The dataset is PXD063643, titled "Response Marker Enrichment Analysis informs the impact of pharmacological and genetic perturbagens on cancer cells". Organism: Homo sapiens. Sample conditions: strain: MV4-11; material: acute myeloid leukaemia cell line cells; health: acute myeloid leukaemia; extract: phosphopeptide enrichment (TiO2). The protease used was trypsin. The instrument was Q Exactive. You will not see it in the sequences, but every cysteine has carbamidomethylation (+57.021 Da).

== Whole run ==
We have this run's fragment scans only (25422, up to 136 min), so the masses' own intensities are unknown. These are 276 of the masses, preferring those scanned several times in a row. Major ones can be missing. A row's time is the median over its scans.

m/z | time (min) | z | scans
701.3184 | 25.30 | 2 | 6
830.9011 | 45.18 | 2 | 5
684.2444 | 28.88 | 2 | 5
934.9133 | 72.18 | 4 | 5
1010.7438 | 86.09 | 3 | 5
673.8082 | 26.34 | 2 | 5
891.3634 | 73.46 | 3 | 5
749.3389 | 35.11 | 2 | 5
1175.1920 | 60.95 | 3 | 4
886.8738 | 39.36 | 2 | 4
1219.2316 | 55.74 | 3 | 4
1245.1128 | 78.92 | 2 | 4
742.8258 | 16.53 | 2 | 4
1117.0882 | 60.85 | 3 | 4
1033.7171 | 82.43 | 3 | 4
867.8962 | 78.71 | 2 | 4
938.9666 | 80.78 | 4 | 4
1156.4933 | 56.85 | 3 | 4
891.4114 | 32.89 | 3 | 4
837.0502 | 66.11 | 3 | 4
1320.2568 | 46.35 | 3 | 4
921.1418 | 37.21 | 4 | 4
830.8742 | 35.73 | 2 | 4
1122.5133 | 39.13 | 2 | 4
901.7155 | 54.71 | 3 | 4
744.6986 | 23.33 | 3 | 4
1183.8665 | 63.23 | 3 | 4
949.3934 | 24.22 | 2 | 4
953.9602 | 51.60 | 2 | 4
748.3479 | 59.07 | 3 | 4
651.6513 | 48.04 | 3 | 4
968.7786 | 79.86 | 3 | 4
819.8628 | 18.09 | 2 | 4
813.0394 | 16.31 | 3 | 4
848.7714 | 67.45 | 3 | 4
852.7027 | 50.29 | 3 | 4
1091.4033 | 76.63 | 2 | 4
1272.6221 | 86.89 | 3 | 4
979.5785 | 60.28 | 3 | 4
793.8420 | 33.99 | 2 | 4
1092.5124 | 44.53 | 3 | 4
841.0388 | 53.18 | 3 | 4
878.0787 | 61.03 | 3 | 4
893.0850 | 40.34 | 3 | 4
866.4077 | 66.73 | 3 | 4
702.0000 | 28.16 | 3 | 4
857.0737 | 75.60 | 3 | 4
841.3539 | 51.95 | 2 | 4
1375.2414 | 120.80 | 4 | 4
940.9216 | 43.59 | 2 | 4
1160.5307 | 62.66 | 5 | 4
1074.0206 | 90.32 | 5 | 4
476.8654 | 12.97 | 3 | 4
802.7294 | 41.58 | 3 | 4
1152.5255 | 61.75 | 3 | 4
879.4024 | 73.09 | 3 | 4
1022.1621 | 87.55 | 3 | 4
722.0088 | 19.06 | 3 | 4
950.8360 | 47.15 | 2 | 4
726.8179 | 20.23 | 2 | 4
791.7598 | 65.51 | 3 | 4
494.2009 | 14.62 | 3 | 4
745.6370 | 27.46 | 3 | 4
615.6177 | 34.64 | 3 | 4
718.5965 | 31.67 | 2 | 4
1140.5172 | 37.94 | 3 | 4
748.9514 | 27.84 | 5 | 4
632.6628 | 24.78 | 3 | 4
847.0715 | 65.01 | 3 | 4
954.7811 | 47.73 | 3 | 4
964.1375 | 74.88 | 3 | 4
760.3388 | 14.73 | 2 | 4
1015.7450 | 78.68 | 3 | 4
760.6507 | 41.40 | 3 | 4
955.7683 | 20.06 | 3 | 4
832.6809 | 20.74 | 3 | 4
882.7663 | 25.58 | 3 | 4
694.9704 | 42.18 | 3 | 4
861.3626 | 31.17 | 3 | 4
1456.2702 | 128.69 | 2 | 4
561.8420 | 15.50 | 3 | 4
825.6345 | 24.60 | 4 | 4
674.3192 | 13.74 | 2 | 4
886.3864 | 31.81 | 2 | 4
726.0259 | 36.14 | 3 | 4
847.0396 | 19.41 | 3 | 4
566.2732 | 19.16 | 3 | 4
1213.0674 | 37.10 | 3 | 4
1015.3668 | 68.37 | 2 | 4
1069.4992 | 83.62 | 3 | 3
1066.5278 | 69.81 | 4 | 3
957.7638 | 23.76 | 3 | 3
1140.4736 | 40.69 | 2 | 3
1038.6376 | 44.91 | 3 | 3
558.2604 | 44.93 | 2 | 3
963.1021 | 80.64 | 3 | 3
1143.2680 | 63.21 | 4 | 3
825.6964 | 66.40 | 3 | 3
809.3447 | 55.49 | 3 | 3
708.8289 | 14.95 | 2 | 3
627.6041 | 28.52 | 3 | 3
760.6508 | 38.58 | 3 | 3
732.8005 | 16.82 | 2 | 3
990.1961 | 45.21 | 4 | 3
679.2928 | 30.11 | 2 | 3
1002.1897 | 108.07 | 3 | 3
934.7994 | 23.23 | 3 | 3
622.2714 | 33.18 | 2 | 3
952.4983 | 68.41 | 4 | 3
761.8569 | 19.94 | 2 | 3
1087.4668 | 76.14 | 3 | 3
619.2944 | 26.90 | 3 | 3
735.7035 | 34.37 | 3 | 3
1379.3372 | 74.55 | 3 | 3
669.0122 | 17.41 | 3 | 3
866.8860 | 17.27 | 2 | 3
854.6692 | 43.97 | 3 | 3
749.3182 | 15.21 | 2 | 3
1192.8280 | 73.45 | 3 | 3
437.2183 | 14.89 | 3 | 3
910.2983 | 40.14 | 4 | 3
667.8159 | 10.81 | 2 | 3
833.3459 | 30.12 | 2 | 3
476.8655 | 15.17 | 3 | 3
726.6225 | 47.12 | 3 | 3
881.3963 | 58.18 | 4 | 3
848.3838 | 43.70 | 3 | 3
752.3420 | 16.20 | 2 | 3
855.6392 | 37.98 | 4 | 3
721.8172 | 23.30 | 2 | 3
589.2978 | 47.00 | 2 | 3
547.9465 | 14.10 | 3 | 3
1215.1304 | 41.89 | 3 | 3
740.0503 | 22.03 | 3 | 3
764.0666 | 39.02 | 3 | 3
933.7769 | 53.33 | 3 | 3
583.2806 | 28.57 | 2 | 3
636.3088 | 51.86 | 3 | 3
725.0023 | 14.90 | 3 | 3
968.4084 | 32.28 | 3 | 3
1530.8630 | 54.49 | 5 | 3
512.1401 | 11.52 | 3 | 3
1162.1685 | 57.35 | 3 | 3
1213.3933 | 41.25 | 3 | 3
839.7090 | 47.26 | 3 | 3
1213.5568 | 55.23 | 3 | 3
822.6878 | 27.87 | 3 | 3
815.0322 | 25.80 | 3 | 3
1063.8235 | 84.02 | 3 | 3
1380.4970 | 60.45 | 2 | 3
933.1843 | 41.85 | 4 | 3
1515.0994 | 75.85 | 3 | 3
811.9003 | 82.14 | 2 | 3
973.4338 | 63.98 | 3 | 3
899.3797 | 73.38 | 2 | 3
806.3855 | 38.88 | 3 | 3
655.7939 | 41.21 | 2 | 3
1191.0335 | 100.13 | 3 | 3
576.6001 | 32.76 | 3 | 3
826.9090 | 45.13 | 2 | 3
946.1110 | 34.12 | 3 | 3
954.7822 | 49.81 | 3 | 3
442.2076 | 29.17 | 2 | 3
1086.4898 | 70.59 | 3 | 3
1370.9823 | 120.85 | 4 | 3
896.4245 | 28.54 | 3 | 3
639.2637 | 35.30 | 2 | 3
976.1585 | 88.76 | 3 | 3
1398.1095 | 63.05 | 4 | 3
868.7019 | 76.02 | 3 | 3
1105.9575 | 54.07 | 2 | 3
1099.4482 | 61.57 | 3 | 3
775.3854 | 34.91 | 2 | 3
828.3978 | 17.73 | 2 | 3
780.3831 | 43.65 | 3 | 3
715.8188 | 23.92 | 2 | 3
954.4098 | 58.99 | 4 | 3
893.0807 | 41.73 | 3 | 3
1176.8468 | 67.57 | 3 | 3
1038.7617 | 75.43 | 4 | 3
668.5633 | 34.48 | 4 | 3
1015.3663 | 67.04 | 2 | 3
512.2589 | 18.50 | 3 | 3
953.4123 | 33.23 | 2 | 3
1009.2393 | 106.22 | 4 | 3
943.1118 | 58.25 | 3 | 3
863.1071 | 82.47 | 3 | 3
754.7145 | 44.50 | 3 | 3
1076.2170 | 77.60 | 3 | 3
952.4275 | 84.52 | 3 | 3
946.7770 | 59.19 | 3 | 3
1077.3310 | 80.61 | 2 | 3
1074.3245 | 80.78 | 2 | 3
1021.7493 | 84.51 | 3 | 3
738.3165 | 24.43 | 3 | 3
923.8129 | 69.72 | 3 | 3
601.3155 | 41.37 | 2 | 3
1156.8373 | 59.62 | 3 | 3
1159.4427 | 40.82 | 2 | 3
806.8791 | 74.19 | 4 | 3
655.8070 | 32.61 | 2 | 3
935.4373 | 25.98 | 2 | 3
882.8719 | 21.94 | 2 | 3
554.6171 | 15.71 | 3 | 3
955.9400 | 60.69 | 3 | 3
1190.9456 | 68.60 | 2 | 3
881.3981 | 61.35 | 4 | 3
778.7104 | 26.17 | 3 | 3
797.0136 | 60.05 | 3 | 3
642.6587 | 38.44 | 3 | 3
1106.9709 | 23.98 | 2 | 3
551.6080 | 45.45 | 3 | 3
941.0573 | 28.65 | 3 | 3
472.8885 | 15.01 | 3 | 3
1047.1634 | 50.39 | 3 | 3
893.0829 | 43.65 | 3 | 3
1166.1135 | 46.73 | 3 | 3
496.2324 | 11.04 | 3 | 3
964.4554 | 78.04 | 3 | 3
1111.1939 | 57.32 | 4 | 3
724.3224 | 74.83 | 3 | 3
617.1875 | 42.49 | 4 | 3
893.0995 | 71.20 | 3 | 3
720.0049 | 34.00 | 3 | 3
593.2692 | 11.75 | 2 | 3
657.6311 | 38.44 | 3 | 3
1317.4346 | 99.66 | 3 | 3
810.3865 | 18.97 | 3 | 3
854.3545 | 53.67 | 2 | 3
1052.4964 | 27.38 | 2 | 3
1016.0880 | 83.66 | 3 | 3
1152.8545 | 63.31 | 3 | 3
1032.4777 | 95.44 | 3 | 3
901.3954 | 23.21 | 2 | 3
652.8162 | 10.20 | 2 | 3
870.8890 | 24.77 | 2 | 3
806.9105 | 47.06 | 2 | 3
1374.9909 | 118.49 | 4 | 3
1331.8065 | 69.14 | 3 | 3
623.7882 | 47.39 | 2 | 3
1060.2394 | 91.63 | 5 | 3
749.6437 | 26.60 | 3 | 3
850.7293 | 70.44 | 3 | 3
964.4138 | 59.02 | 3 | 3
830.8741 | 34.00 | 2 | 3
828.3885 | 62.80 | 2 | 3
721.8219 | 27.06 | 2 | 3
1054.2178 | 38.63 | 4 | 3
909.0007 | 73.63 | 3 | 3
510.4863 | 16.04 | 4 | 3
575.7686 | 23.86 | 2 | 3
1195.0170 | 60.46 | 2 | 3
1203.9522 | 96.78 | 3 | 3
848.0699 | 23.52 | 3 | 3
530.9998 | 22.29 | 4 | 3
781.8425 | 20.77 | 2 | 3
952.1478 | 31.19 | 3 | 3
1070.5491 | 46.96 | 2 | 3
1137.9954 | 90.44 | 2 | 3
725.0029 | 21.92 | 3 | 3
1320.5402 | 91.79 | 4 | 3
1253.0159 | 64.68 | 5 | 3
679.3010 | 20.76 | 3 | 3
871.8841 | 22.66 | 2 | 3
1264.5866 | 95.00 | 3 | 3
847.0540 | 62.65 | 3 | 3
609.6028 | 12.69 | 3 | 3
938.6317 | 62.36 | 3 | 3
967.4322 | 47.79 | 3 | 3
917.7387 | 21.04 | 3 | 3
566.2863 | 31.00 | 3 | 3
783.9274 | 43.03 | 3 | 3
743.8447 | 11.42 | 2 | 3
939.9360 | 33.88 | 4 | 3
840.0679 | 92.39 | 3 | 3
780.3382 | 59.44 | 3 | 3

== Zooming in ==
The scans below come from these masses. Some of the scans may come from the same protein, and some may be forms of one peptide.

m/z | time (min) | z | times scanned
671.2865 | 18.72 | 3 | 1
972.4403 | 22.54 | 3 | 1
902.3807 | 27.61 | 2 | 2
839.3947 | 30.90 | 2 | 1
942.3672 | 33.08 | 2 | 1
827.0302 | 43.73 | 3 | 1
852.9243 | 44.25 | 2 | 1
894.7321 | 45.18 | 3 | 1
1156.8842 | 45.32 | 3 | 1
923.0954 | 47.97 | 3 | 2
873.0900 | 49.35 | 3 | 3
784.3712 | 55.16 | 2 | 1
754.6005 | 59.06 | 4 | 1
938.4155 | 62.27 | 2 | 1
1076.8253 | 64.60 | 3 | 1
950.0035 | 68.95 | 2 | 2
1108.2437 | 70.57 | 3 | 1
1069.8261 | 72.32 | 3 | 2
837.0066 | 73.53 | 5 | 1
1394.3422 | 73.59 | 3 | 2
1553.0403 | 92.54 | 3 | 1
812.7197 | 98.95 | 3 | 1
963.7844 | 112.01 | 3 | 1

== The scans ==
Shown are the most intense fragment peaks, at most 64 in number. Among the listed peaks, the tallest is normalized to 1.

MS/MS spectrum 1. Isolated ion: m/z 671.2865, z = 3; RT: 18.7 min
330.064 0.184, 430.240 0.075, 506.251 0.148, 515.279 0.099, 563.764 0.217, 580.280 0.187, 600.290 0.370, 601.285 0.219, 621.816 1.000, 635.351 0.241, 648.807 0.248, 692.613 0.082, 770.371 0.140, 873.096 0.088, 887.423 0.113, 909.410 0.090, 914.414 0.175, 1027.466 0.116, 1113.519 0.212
Marked peaks: 506.251 y5+; 600.290 y12++; 648.807 y13++; 770.371 y7+; 914.414 y9+
Peptide: S[Phospho]PVGKS[Phospho]PPSTGSTYGSSQK
Probability correct: 70%
Not ruled out: S[Phospho]PVGKSPPS[Phospho]TGSTYGSSQK 5%; SPVGKS[Phospho]PPS[Phospho]TGSTYGSSQK 5%
The peaks do not settle the modification site.

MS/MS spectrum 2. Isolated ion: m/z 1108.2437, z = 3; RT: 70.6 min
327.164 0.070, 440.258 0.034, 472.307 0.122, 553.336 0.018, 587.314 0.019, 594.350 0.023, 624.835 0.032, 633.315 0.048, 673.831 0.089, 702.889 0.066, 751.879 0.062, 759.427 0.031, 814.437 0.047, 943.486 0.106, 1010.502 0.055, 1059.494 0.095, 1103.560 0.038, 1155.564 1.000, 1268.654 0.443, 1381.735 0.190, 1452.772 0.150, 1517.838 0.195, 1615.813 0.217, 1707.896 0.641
Marked peaks: 327.164 internal PSAA; 553.336 internal PSAAIL; 587.314 y5+; 624.835 b12-H3PO4++; 673.831 b12++; 702.889 b14-H3PO4++; 751.879 b14++; 759.427 b15-H3PO4++; 814.437 y8+; 943.486 y9+; 1103.560 b10+; 1155.564 y11+; 1268.654 y12+; 1381.735 y13+; 1452.772 y14+; 1517.838 b15-H3PO4+; 1615.813 b15+; 1707.896 y17+
Peptide: RPLSAS[Phospho]LGQLNEVGLPSAAILPDEGAVDLPSR
Probability correct: 45%
Not ruled out: RPLS[Phospho]ASLGQLNEVGLPSAAILPDEGAVDLPSR 45%
The peaks do not settle the modification site.

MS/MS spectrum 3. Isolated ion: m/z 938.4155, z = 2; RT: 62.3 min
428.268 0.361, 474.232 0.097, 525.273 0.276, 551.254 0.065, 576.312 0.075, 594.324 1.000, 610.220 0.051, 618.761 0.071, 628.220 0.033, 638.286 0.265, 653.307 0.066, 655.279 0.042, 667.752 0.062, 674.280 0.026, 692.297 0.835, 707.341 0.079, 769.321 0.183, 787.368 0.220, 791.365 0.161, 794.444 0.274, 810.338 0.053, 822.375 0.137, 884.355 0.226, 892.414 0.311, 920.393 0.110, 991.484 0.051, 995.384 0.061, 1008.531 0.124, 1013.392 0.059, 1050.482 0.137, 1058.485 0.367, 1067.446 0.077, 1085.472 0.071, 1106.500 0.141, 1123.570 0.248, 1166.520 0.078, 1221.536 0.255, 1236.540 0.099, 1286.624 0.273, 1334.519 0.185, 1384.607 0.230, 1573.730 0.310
Marked peaks: 594.324 y6-H3PO4+; 655.279 b5+; 674.280 y6-H2O+; 692.297 y6+; 791.365 y7+; 794.444 y8-H3PO4+; 892.414 y8+; 991.484 y9+; 1008.531 y10-H3PO4+; 1067.446 b9-H2O+; 1106.500 y10+; 1123.570 y11-H3PO4+; 1166.520 b10-H2O+; 1221.536 y11+; 1286.624 y12-H3PO4+; 1384.607 y12+
Peptide: AWSFYDDVTVPS[Phospho]PPSK
Probability correct: 55%
Not ruled out: AWSFYDDVTVPSPPS[Phospho]K 30%
The peaks do not settle the modification site.

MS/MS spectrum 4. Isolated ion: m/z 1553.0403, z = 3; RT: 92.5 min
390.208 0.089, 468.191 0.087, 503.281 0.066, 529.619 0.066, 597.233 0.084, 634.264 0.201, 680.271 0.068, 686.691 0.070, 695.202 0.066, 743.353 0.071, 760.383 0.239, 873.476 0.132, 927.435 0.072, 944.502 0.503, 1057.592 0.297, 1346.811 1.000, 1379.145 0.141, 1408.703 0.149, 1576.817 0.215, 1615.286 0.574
Marked peaks: 390.208 b3+; 503.281 y4+; 743.353 y6-NH3+; 760.383 y6+; 873.476 y7+; 944.502 y8+; 1057.592 y9+; 1576.817 y13+; 1615.286 y26++
Peptide: EFLEPDS[Phospho]WETLDQQ[Deamidated]QFFTEEELKEYENIIALQENELK isolated at M+1
Probability correct: 10%
Not ruled out: EFLEPDS[Phospho]WETLDQQQ[Deamidated]FFTEEELKEYENIIALQENELK isolated at M+1 10%; EFLEPDS[Phospho]WETLDQQQFFTEEELKEYENIIALQENELK isolated at M+2 10%; EFLEPDS[Phospho]WETLDQ[Deamidated]QQFFTEEELKEYENIIALQENELK isolated at M+1 10%
A deamidated peptide is hard to tell from a heavier isotope of the unmodified one.

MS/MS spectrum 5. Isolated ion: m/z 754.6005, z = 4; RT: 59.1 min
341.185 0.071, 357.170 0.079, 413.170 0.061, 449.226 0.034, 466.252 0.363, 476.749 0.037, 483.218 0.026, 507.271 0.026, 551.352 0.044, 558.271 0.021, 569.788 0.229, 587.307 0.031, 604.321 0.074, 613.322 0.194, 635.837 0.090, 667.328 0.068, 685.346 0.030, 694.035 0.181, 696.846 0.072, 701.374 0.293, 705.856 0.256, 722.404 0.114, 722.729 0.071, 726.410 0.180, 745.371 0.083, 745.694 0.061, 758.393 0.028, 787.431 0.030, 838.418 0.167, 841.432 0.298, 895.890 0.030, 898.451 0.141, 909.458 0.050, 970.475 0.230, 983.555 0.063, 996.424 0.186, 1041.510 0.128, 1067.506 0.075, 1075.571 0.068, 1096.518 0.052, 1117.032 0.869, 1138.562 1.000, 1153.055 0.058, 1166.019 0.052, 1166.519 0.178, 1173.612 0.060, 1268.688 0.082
Marked peaks: 413.170 internal PAED; 449.226 y4-NH3+; 466.252 y4+; 483.218 b6-H2O+; 569.788 y10++; 613.322 y5+; 685.346 b8+; 726.410 y6+; 841.432 y7+; 970.475 y8+; 1041.510 y9+; 1096.518 b22-H3PO4++; 1117.032 y20-H3PO4++; 1138.562 y10+; 1153.055 b23-H3PO4++; 1166.019 y20++
Peptide: GSALGDLAPSRPPSFS[Phospho]PCPAEDLFPGHR
Probability correct: 70%
Not ruled out: GSALGDLAPSRPPS[Phospho]FSPCPAEDLFPGHR 10%; GSALGDLAPS[Phospho]RPPSFSPCPAEDLFPGHR 10%
The peaks do not settle the modification site.

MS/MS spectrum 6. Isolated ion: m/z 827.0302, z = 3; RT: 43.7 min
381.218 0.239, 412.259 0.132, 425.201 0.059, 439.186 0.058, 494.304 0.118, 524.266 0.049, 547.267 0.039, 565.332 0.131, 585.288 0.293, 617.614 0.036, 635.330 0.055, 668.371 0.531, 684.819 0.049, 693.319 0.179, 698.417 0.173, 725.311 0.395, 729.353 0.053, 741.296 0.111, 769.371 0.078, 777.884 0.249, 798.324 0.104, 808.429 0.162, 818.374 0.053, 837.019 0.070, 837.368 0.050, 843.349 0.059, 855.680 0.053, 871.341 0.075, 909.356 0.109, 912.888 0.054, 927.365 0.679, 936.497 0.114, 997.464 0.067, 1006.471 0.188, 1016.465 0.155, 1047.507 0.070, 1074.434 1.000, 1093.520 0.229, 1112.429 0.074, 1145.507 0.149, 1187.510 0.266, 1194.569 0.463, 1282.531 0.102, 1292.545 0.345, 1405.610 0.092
Marked peaks: 381.218 y3+; 494.304 y4+; 547.267 y10-H3PO4++; 565.332 y5+; 741.296 b6+; 798.324 b7+; 909.356 b8-H2O+; 927.365 b8+; 1006.471 y9-H3PO4+; 1074.434 b9+; 1093.520 y10-H3PO4+; 1187.510 b10+; 1194.569 y11-H3PO4+; 1292.545 y11+; 1405.610 y12+
Peptide: MHETNQGEFITSDS[Phospho]QEALFSK
Probability correct: 80%
Not ruled out: MHETNQGEFITS[Phospho]DSQEALFSK 10%
The peaks do not settle the modification site.

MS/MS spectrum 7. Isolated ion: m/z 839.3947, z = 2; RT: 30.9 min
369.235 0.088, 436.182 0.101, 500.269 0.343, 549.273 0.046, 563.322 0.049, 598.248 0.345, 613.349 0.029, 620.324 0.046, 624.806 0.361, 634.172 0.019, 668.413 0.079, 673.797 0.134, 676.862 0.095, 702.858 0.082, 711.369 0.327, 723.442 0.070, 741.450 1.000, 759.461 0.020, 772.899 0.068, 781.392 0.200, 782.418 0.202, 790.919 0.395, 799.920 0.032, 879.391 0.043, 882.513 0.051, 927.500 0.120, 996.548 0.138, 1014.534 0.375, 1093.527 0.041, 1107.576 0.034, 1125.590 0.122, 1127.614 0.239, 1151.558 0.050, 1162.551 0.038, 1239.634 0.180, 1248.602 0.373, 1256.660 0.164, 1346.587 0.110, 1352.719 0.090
Marked peaks: 620.324 y11++; 668.413 y6+; 676.862 y12++; 711.369 y13-H3PO4++; 882.513 y8+; 996.548 y9+; 1107.576 y10-H2O+; 1125.590 y10+; 1239.634 y11+; 1352.719 y12+
Peptide: ASS[Phospho]LNENVDHSALLK
Probability correct: 90%
Not ruled out: AS[Phospho]SLNENVDHSALLK 5%
The peaks do not settle the modification site.

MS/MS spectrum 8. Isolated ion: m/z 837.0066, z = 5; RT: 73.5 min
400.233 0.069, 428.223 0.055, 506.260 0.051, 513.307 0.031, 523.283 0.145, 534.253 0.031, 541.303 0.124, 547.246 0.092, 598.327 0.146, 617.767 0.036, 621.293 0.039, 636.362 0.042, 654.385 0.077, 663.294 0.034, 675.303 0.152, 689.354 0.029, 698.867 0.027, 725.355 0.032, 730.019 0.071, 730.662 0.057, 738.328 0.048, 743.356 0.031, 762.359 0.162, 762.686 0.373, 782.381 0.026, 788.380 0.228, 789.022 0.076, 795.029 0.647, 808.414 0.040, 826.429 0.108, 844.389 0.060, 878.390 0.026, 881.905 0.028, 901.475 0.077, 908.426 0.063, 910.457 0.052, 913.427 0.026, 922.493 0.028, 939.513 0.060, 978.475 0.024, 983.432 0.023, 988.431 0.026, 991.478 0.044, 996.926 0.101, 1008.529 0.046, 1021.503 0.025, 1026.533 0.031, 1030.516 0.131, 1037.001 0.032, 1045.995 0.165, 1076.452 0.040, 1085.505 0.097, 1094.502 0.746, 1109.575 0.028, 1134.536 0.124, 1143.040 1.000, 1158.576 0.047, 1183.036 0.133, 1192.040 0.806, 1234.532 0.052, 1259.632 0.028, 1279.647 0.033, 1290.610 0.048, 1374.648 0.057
Marked peaks: 400.233 y3+; 506.260 internal PPPVD; 513.307 a5+; 523.283 b5-H2O+; 541.303 b5+; 598.327 y5+; 617.767 y11++; 621.293 internal PPPVDD; 636.362 b6-H2O+; 654.385 b6+; 689.354 y13-H3PO4++; 738.328 y13++; 762.686 y20+++; 782.381 y14-H3PO4++; 795.029 y21+++; 808.414 b8-H2O+; 826.429 b8+; 881.905 y15++; 922.493 b9-NH3+; 939.513 b9+; 978.475 y9-H3PO4+; 988.431 y17-NH3++; 996.926 y17++; 1008.529 b10-H2O+; 1026.533 b10+; 1045.995 y19-H3PO4++; 1076.452 y9+; 1109.575 b11-H2O+; 1143.040 y21-H3PO4++; 1183.036 y21-H2O++; 1192.040 y21++; 1234.532 y11+
Peptide: EALNIIGDISTSTVSTPVPPPVDDTWLQSASSHS[Phospho]PTPQR
Probability correct: 60%
Not ruled out: EALNIIGDISTSTVSTPVPPPVDDTWLQSASS[Phospho]HSPTPQR 15%; EALNIIGDISTSTVSTPVPPPVDDTWLQSAS[Phospho]SHSPTPQR 10%
The peaks do not settle the modification site.

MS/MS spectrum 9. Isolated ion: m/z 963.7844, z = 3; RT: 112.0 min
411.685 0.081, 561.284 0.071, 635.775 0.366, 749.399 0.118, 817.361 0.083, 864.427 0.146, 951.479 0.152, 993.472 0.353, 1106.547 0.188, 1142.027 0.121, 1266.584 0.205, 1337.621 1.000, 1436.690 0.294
Marked peaks: 749.399 y6+; 864.427 y7+; 993.472 y8+; 1106.547 y9+; 1266.584 y10+; 1337.621 y11+; 1436.690 y12+
Peptide: ECESVLVNDFFLVACLEDFIENAR
Probability correct: 90%

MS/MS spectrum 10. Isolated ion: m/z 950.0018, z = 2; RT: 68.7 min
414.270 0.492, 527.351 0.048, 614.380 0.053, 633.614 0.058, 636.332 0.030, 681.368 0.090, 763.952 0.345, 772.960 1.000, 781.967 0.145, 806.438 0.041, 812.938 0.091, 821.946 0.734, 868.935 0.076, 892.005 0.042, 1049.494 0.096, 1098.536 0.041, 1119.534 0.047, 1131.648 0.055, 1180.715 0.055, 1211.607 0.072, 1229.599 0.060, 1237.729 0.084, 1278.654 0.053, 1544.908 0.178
Marked peaks: 414.270 y4+; 527.351 y5+; 614.380 y6+; 772.960 y16-H3PO4++; 812.938 y16-H2O++; 821.946 y16++; 1237.729 y13-H3PO4+; 1278.654 y12+; 1544.908 y16-H3PO4+
Peptide: QQPPLGPSSS[Phospho]LLSLPGLK
Probability correct: 40%
Not ruled out: QQPPLGPSS[Phospho]SLLSLPGLK 25%; QQPPLGPS[Phospho]SSLLSLPGLK 20%
The peaks do not settle the modification site.

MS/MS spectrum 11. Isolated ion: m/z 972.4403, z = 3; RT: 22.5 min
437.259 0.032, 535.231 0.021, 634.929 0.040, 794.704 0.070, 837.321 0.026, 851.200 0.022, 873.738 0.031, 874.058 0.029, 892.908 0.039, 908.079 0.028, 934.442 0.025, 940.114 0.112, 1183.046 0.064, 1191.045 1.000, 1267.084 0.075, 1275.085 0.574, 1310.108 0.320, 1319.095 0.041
Marked peaks: 437.259 b5-H3PO4+; 535.231 b5+; 837.321 y7+; 1191.045 y23++; 1275.085 y25++
Peptide: AKS[Phospho]PAPGLASGDRPPSVSSVHSEGDCNR
Probability correct: 60%

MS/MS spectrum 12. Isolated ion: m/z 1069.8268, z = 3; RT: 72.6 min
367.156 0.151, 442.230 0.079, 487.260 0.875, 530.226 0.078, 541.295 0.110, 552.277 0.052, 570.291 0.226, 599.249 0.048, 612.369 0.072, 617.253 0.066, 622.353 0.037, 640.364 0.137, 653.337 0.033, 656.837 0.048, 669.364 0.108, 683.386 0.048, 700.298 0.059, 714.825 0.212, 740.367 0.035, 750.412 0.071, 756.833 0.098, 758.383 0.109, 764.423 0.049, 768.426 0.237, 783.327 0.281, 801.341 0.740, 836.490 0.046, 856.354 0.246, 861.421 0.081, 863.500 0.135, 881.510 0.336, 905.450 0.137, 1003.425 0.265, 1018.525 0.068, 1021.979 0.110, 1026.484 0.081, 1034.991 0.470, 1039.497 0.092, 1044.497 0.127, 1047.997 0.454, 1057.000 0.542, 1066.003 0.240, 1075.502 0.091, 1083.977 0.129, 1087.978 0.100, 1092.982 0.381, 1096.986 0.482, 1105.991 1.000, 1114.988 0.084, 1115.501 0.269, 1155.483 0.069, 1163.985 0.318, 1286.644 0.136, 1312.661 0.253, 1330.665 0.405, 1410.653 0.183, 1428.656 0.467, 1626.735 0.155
Marked peaks: 487.260 y5+; 530.226 internal PPGDY; 541.295 b6+; 570.291 y6-H3PO4+; 612.369 a7+; 617.253 internal PPGDYS; 622.353 b7-H2O+; 640.364 b7+; 714.825 y14++; 750.412 b8-H2O+; 758.383 y8-H3PO4+; 768.426 b8+; 856.354 y8+; 863.500 b9-H2O+; 881.510 b9+; 905.450 y9-H3PO4+; 1003.425 y9+; 1018.525 y10-H3PO4+; 1114.988 y22-H3PO4++; 1155.483 y22-NH3++; 1163.985 y22++; 1330.665 y14-H3PO4+; 1410.653 y14-H2O+; 1428.656 y14+
Peptide: VVLGDGVQLPPGDYSTT[Phospho]PGGTLFSTT[Phospho]PGGTR
Probability correct: 30%
Not ruled out: VVLGDGVQLPPGDYS[Phospho]TTPGGTLFSTT[Phospho]PGGTR 25%; VVLGDGVQLPPGDYSTT[Phospho]PGGTLFS[Phospho]TTPGGTR 10%; VVLGDGVQLPPGDYS[Phospho]TTPGGTLFS[Phospho]TTPGGTR 5%
The peaks do not settle the modification site.

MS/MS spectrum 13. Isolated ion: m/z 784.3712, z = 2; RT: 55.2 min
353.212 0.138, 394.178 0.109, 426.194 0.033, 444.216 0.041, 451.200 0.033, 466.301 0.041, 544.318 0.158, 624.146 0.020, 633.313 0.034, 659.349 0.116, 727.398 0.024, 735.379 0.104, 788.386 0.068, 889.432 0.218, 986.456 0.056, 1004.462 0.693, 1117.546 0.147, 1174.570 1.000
Marked peaks: 353.212 b4-H3PO4+; 394.178 b3+; 451.200 b4+; 466.301 b5-H3PO4+; 544.318 y5+; 659.349 y6+; 735.379 parent-H3PO4++; 788.386 y7+; 889.432 y8+; 986.456 y9-H2O+; 1004.462 y9+; 1117.546 y10+; 1174.570 y11+
Peptide: S[Phospho]LLGIDTEDAIQGR
Probability correct: 99%

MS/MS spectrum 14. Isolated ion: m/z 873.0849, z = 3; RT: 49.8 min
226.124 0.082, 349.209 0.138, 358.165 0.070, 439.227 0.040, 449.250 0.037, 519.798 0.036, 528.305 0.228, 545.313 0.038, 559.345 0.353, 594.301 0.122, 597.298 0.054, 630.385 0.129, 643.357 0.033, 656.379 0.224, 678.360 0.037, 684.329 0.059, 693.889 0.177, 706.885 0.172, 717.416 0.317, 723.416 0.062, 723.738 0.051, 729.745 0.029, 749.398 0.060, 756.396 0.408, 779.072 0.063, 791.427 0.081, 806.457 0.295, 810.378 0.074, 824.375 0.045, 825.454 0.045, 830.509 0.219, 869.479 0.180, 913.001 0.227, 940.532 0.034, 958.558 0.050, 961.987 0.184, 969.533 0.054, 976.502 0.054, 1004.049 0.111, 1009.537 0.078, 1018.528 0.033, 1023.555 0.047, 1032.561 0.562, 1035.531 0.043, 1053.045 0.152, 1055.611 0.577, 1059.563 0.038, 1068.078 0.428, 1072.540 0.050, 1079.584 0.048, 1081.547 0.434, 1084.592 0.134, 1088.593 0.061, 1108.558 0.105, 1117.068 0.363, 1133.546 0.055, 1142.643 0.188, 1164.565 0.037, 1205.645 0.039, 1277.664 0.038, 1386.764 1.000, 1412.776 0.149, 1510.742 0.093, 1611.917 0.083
Marked peaks: 349.209 y3+; 519.798 y10-NH3++; 528.305 y10++; 559.345 y5+; 597.298 b7-H3PO4+; 630.385 y6+; 684.329 b8-H3PO4+; 693.889 y13++; 717.416 y7+; 806.457 y15++; 869.479 y17-H3PO4++; 913.001 y18-H3PO4++; 958.558 y9+; 961.987 y18++; 969.533 y19-H3PO4++; 1018.528 y19++; 1053.045 y20-H3PO4++; 1055.611 y10+; 1081.547 y21-H3PO4++; 1117.068 y22-H3PO4++; 1142.643 y11+; 1386.764 y13+; 1611.917 y15+
Peptide: TGQAGS[Phospho]LSGS[Phospho]PKPFSPQLSAPITTK
Probability correct: 98%

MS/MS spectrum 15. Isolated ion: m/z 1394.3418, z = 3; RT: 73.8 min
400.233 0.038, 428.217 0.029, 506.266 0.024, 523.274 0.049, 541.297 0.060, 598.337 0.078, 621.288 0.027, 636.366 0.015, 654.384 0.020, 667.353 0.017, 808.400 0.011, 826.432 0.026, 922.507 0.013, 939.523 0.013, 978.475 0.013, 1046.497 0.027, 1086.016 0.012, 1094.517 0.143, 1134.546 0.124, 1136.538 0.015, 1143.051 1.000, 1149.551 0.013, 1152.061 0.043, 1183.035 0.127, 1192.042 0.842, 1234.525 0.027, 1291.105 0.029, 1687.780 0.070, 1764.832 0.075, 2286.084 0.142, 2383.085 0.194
Marked peaks: 400.233 y3+; 428.217 b4+; 506.266 internal PPPVD; 541.297 b5+; 598.337 y5+; 621.288 internal PPPVDD; 636.366 b6-H2O+; 654.384 b6+; 667.353 y6-H3PO4+; 826.432 b8+; 939.523 b9+; 978.475 y9-H3PO4+; 1094.517 y20-H3PO4++; 1136.538 y11-H3PO4+; 1143.051 y21-H3PO4++; 1183.035 y21-H2O++; 1192.042 y21++; 1234.525 y11+; 2383.085 y21+
Peptide: EALNIIGDISTSTVSTPVPPPVDDTWLQSASSHS[Phospho]PTPQR
Probability correct: 70%
Not ruled out: EALNIIGDISTSTVSTPVPPPVDDTWLQSASS[Phospho]HSPTPQR 5%; EALNIIGDISTSTVSTPVPPPVDDTWLQSAS[Phospho]SHSPTPQR 5%
The peaks do not settle the modification site.

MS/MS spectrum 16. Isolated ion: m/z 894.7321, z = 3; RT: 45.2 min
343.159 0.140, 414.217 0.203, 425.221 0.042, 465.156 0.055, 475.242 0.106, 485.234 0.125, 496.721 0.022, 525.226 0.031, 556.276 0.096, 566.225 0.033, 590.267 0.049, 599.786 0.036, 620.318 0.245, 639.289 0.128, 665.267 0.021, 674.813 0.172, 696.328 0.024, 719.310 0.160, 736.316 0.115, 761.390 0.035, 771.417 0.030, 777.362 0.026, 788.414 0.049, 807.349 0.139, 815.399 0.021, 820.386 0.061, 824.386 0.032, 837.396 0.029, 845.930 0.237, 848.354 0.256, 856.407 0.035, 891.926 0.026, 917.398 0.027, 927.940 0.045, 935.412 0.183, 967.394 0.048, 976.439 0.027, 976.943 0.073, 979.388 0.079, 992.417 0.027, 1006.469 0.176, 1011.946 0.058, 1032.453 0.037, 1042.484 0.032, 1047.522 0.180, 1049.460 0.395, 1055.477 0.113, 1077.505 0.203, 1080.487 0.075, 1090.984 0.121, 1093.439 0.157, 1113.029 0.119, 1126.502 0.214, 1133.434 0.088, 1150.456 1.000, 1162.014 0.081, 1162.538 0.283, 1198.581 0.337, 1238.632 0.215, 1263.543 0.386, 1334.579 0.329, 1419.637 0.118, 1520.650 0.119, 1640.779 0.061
Marked peaks: 1049.460 b11+; 1077.505 y19-H3PO4++; 1113.029 y20-H3PO4++; 1126.502 y19++; 1162.014 y20++
Peptide: TEAGASATLSCEVAQAQT[Phospho]EVTWYK isolated at M+1
Probability correct: 30%
Not ruled out: TEAGASATLSCEVAQAQTEVT[Phospho]WYK isolated at M+1 25%; FAEVECLAES[Phospho]HQHLSKESMAGNK 10%

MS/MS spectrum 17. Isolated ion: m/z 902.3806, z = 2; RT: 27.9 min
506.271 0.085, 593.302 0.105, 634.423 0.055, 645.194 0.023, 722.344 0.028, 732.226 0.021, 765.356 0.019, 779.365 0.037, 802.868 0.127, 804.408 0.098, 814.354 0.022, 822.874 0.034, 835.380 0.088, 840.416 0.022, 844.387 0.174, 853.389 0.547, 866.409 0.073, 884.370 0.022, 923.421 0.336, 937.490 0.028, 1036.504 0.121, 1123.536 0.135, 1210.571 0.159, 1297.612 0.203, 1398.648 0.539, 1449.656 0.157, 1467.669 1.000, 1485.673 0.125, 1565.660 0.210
Marked peaks: 506.271 y4+; 593.302 y5+; 722.344 y6+; 779.365 y7+; 802.868 y16-H3PO4++; 853.389 parent-H3PO4++; 866.409 y8+; 923.421 y9+; 1036.504 y10+; 1123.536 y11+; 1210.571 y12+; 1297.612 y13+; 1398.648 y14+; 1467.669 y15-H3PO4+; 1565.660 y15+
Peptide: THS[Phospho]TSSSLGSGESPFSR
Probability correct: 55%
Not ruled out: THST[Phospho]SSSLGSGESPFSR 20%; T[Phospho]HSTSSSLGSGESPFSR 10%; THSTS[Phospho]SSLGSGESPFSR 10%
The peaks do not settle the modification site.

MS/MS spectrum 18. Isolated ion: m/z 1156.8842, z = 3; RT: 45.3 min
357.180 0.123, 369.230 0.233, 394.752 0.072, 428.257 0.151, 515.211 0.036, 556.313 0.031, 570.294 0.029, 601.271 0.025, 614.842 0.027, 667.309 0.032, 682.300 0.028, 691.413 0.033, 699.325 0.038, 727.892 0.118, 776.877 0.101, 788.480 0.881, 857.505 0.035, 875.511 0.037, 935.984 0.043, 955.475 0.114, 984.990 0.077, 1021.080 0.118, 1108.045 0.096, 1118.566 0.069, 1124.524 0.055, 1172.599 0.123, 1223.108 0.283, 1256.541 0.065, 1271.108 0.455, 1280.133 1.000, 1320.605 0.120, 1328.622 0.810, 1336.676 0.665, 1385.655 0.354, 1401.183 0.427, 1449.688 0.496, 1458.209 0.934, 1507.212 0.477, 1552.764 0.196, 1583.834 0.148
Marked peaks: 357.180 b4+; 369.230 y3+; 570.294 b6+; 614.842 y11-H3PO4++; 682.300 b7-NH3+; 691.413 y6+; 699.325 b7+; 727.892 y13-H3PO4++; 776.877 y13++; 788.480 y7+; 857.505 y8-H3PO4+; 935.984 y17-H3PO4++; 955.475 y8+; 984.990 y17++; 1108.045 y20-H3PO4++; 1172.599 y21-H3PO4++; 1223.108 y22-H3PO4++; 1280.133 y23-H3PO4++; 1320.605 y23-NH3++; 1336.676 y24-H3PO4++; 1385.655 y24++; 1401.183 y25-H3PO4++; 1458.209 y26-H3PO4++; 1507.212 y26++; 1552.764 y13+; 1583.834 y14-H3PO4+
Peptide: IADGVNEINTENMVSSIEPEKQDS[Phospho]PPPKPPR
Probability correct: 99%

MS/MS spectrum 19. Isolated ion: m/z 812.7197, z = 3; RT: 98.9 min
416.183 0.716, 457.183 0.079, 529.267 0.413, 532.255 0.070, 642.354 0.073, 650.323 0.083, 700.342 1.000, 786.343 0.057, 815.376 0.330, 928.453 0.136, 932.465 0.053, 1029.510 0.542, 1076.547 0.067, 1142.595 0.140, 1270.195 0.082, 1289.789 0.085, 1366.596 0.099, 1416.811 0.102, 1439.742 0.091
Marked peaks: 416.183 b3+; 529.267 b4+; 532.255 y4+; 642.354 b5+; 700.342 y6+; 815.376 y7+; 928.453 y8+; 1029.510 y9+; 1142.595 y10+; 1439.742 y13+
Peptide: [Acetyl]-MELILSTS[Phospho]PAELTLDPACQPK
Probability correct: 75%
Not ruled out: [Acetyl]-MELILST[Phospho]SPAELTLDPACQPK 10%; [Acetyl]-MELILS[Phospho]TSPAELTLDPACQPK 10%
The peaks do not settle the modification site.

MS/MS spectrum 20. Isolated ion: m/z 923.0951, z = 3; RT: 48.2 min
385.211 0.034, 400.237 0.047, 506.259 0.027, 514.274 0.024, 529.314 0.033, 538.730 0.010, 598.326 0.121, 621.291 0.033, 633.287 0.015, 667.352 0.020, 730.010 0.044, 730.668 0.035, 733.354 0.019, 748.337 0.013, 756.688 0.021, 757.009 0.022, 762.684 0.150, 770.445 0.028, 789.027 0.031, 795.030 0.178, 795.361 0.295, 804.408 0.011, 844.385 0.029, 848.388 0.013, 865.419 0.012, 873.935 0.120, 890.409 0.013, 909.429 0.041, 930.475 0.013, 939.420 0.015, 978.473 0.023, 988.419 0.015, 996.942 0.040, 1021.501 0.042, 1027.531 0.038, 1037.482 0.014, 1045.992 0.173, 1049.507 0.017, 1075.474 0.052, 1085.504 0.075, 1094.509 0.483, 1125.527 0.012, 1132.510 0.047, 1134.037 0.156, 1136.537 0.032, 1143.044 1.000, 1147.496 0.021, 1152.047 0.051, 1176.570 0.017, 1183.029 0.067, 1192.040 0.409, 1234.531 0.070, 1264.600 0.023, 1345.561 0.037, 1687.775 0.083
Marked peaks: 385.211 b4+; 400.237 y3+; 538.730 y9++; 598.326 y5+; 621.291 internal PPPVDD; 667.352 y6-H3PO4+; 804.408 y7-H3PO4+; 890.409 y16-H3PO4++; 939.420 y16++; 978.473 y9-H3PO4+; 988.419 y17-NH3++; 996.942 y17++; 1037.482 y18-H2O++; 1045.992 y19-H3PO4++; 1049.507 y10-H3PO4+; 1085.504 b20++; 1094.509 y20-H3PO4++; 1136.537 y11-H3PO4+; 1143.044 y21-H3PO4++; 1147.496 y10+; 1183.029 y21-H2O++; 1192.040 y21++; 1234.531 y11+; 1264.600 y12-H3PO4+; 1345.561 y12-NH3+
Peptide: STPVPPPVDDTWLQSASSHS[Phospho]PTPQR
Probability correct: 80%
Not ruled out: STPVPPPVDDTWLQSASS[Phospho]HSPTPQR 5%; STPVPPPVDDTWLQSAS[Phospho]SHSPTPQR 5%
The peaks do not settle the modification site.

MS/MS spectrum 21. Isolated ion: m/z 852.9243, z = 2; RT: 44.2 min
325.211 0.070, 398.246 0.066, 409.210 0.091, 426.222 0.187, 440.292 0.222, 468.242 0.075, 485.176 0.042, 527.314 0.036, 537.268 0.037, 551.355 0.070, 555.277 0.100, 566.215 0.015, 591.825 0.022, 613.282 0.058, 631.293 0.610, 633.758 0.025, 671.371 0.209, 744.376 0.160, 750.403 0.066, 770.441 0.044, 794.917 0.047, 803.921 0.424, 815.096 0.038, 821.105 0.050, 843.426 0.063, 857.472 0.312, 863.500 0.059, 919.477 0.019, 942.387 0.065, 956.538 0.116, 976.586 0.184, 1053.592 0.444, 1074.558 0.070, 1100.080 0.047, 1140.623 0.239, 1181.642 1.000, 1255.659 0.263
Marked peaks: 551.355 internal PQVLL; 613.282 y5-H2O+; 631.293 y5+; 744.376 y6+; 857.472 y7+; 863.500 b8-H3PO4+; 956.538 y8+; 976.586 b9-H3PO4+; 1074.558 b9+; 1181.642 y10+
Peptide: KDS[Phospho]IPQVLLPEEEK
Probability correct: 90%

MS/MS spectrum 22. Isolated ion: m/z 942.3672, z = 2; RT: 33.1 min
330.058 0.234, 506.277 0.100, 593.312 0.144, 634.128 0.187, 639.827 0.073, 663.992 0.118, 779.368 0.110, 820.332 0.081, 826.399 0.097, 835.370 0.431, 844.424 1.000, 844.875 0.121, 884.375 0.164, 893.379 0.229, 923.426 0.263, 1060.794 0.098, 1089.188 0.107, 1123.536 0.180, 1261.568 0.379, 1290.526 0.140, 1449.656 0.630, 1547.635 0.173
Marked peaks: 506.277 y4+; 593.312 y5+; 779.368 y7+; 893.379 parent-H3PO4++; 923.426 y9+; 1123.536 y11+; 1290.526 y12+; 1547.635 y15-H3PO4+
Peptide: THS[Phospho]TSS[Phospho]SLGSGESPFSR
Probability correct: 30%
Not ruled out: THSTS[Phospho]S[Phospho]SLGSGESPFSR 10%; THS[Phospho]T[Phospho]SSSLGSGESPFSR 10%; THST[Phospho]SS[Phospho]SLGSGESPFSR 10%
The peaks do not settle the modification site.

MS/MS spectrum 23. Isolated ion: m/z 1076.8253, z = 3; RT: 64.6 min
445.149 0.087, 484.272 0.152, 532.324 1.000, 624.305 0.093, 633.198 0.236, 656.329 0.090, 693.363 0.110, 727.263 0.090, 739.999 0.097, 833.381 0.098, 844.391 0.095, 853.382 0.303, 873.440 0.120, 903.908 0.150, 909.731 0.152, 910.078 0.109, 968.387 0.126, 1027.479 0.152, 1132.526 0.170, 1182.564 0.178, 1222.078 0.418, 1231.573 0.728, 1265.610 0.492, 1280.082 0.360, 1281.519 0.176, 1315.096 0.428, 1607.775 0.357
Marked peaks: 484.272 b5-H3PO4+; 532.324 y4+; 656.329 internal PTTQVE; 844.391 y14-H2O++; 853.382 y14++; 903.908 y15++; 1132.526 y19++; 1182.564 y21-H3PO4++; 1231.573 y21++; 1281.519 y10+; 1315.096 y23-NH3++; 1607.775 y14-H3PO4+
Peptide: TVSLT[Phospho]PSPTTQVETPDLVDHDNTS[Phospho]PLFR isolated at M+1
Probability correct: 40%
Not ruled out: TVS[Phospho]LTPSPTTQVETPDLVDHDNTS[Phospho]PLFR isolated at M+1 20%; TVSLTPS[Phospho]PTTQVETPDLVDHDNTS[Phospho]PLFR isolated at M+1 15%; T[Phospho]VSLTPSPTTQVETPDLVDHDNTS[Phospho]PLFR isolated at M+1 10%
The peaks do not settle the modification site.

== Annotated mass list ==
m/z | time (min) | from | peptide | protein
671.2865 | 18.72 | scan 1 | S[Phospho]PVGKS[Phospho]PPSTGSTYGSSQK (site uncertain) | THRAP3
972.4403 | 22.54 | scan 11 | AKS[Phospho]PAPGLASGDRPPSVSSVHSEGDCNR (uncertain) | NCOR2, if the peptide is right
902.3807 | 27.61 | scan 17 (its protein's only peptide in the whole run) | THS[Phospho]TSSSLGSGESPFSR (site uncertain) | NDRG3 (rests on one peptide)
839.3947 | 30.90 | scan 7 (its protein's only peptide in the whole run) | ASS[Phospho]LNENVDHSALLK (site uncertain) | PPP1R9B (rests on one peptide)
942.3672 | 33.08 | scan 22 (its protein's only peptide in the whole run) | THS[Phospho]TSS[Phospho]SLGSGESPFSR (only a guess) | NDRG3, if the peptide is right (rests on one peptide)
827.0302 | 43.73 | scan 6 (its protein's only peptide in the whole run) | MHETNQGEFITSDS[Phospho]QEALFSK (site uncertain) | MYSM1 (rests on one peptide)
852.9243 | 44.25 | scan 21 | KDS[Phospho]IPQVLLPEEEK | ARHGEF6
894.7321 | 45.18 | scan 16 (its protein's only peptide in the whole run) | TEAGASATLSCEVAQAQT[Phospho]EVTWYK isolated at M+1 (only a guess) | OBSCN, if the peptide is right (rests on one peptide)
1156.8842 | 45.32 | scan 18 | IADGVNEINTENMVSSIEPEKQDS[Phospho]PPPKPPR | PTPN12
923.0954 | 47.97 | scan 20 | STPVPPPVDDTWLQSASSHS[Phospho]PTPQR (site uncertain) | DNM2
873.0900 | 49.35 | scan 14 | TGQAGS[Phospho]LSGS[Phospho]PKPFSPQLSAPITTK | ZMYND8
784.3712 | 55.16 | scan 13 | S[Phospho]LLGIDTEDAIQGR | CENPF
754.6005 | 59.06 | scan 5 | GSALGDLAPSRPPSFS[Phospho]PCPAEDLFPGHR (site uncertain) | LRCH4
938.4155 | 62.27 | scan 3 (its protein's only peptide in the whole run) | AWSFYDDVTVPS[Phospho]PPSK (site uncertain) | METTL16 (rests on one peptide)
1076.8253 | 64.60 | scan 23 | TVSLT[Phospho]PSPTTQVETPDLVDHDNTS[Phospho]PLFR isolated at M+1 (only a guess) | PTPN12, if the peptide is right
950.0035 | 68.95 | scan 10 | QQPPLGPSSS[Phospho]LLSLPGLK (site uncertain) | TBC1D10B
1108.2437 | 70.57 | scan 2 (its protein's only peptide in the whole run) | RPLSAS[Phospho]LGQLNEVGLPSAAILPDEGAVDLPSR (site uncertain) | RC3H1 (rests on one peptide)
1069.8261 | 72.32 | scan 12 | VVLGDGVQLPPGDYSTT[Phospho]PGGTLFSTT[Phospho]PGGTR (only a guess) | EIF4EBP1, if the peptide is right
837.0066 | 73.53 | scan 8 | EALNIIGDISTSTVSTPVPPPVDDTWLQSASSHS[Phospho]PTPQR (site uncertain) | DNM2
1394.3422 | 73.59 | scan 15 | EALNIIGDISTSTVSTPVPPPVDDTWLQSASSHS[Phospho]PTPQR (site uncertain) | DNM2
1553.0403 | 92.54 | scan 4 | EFLEPDS[Phospho]WETLDQQ[Deamidated]QFFTEEELKEYENIIALQENELK isolated at M+1 (only a guess) | NUCB2, if the peptide is right
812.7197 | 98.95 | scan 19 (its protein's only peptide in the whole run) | [Acetyl]-MELILSTS[Phospho]PAELTLDPACQPK (site uncertain) | NAA80 (rests on one peptide)
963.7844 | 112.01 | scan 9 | ECESVLVNDFFLVACLEDFIENAR | EIF3E

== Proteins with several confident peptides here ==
- Scans 8, 15 and 20: 2 peptides of Dynamin-2 (DNM2, P50570). These scans cover residues 731-769 of its 870 residues.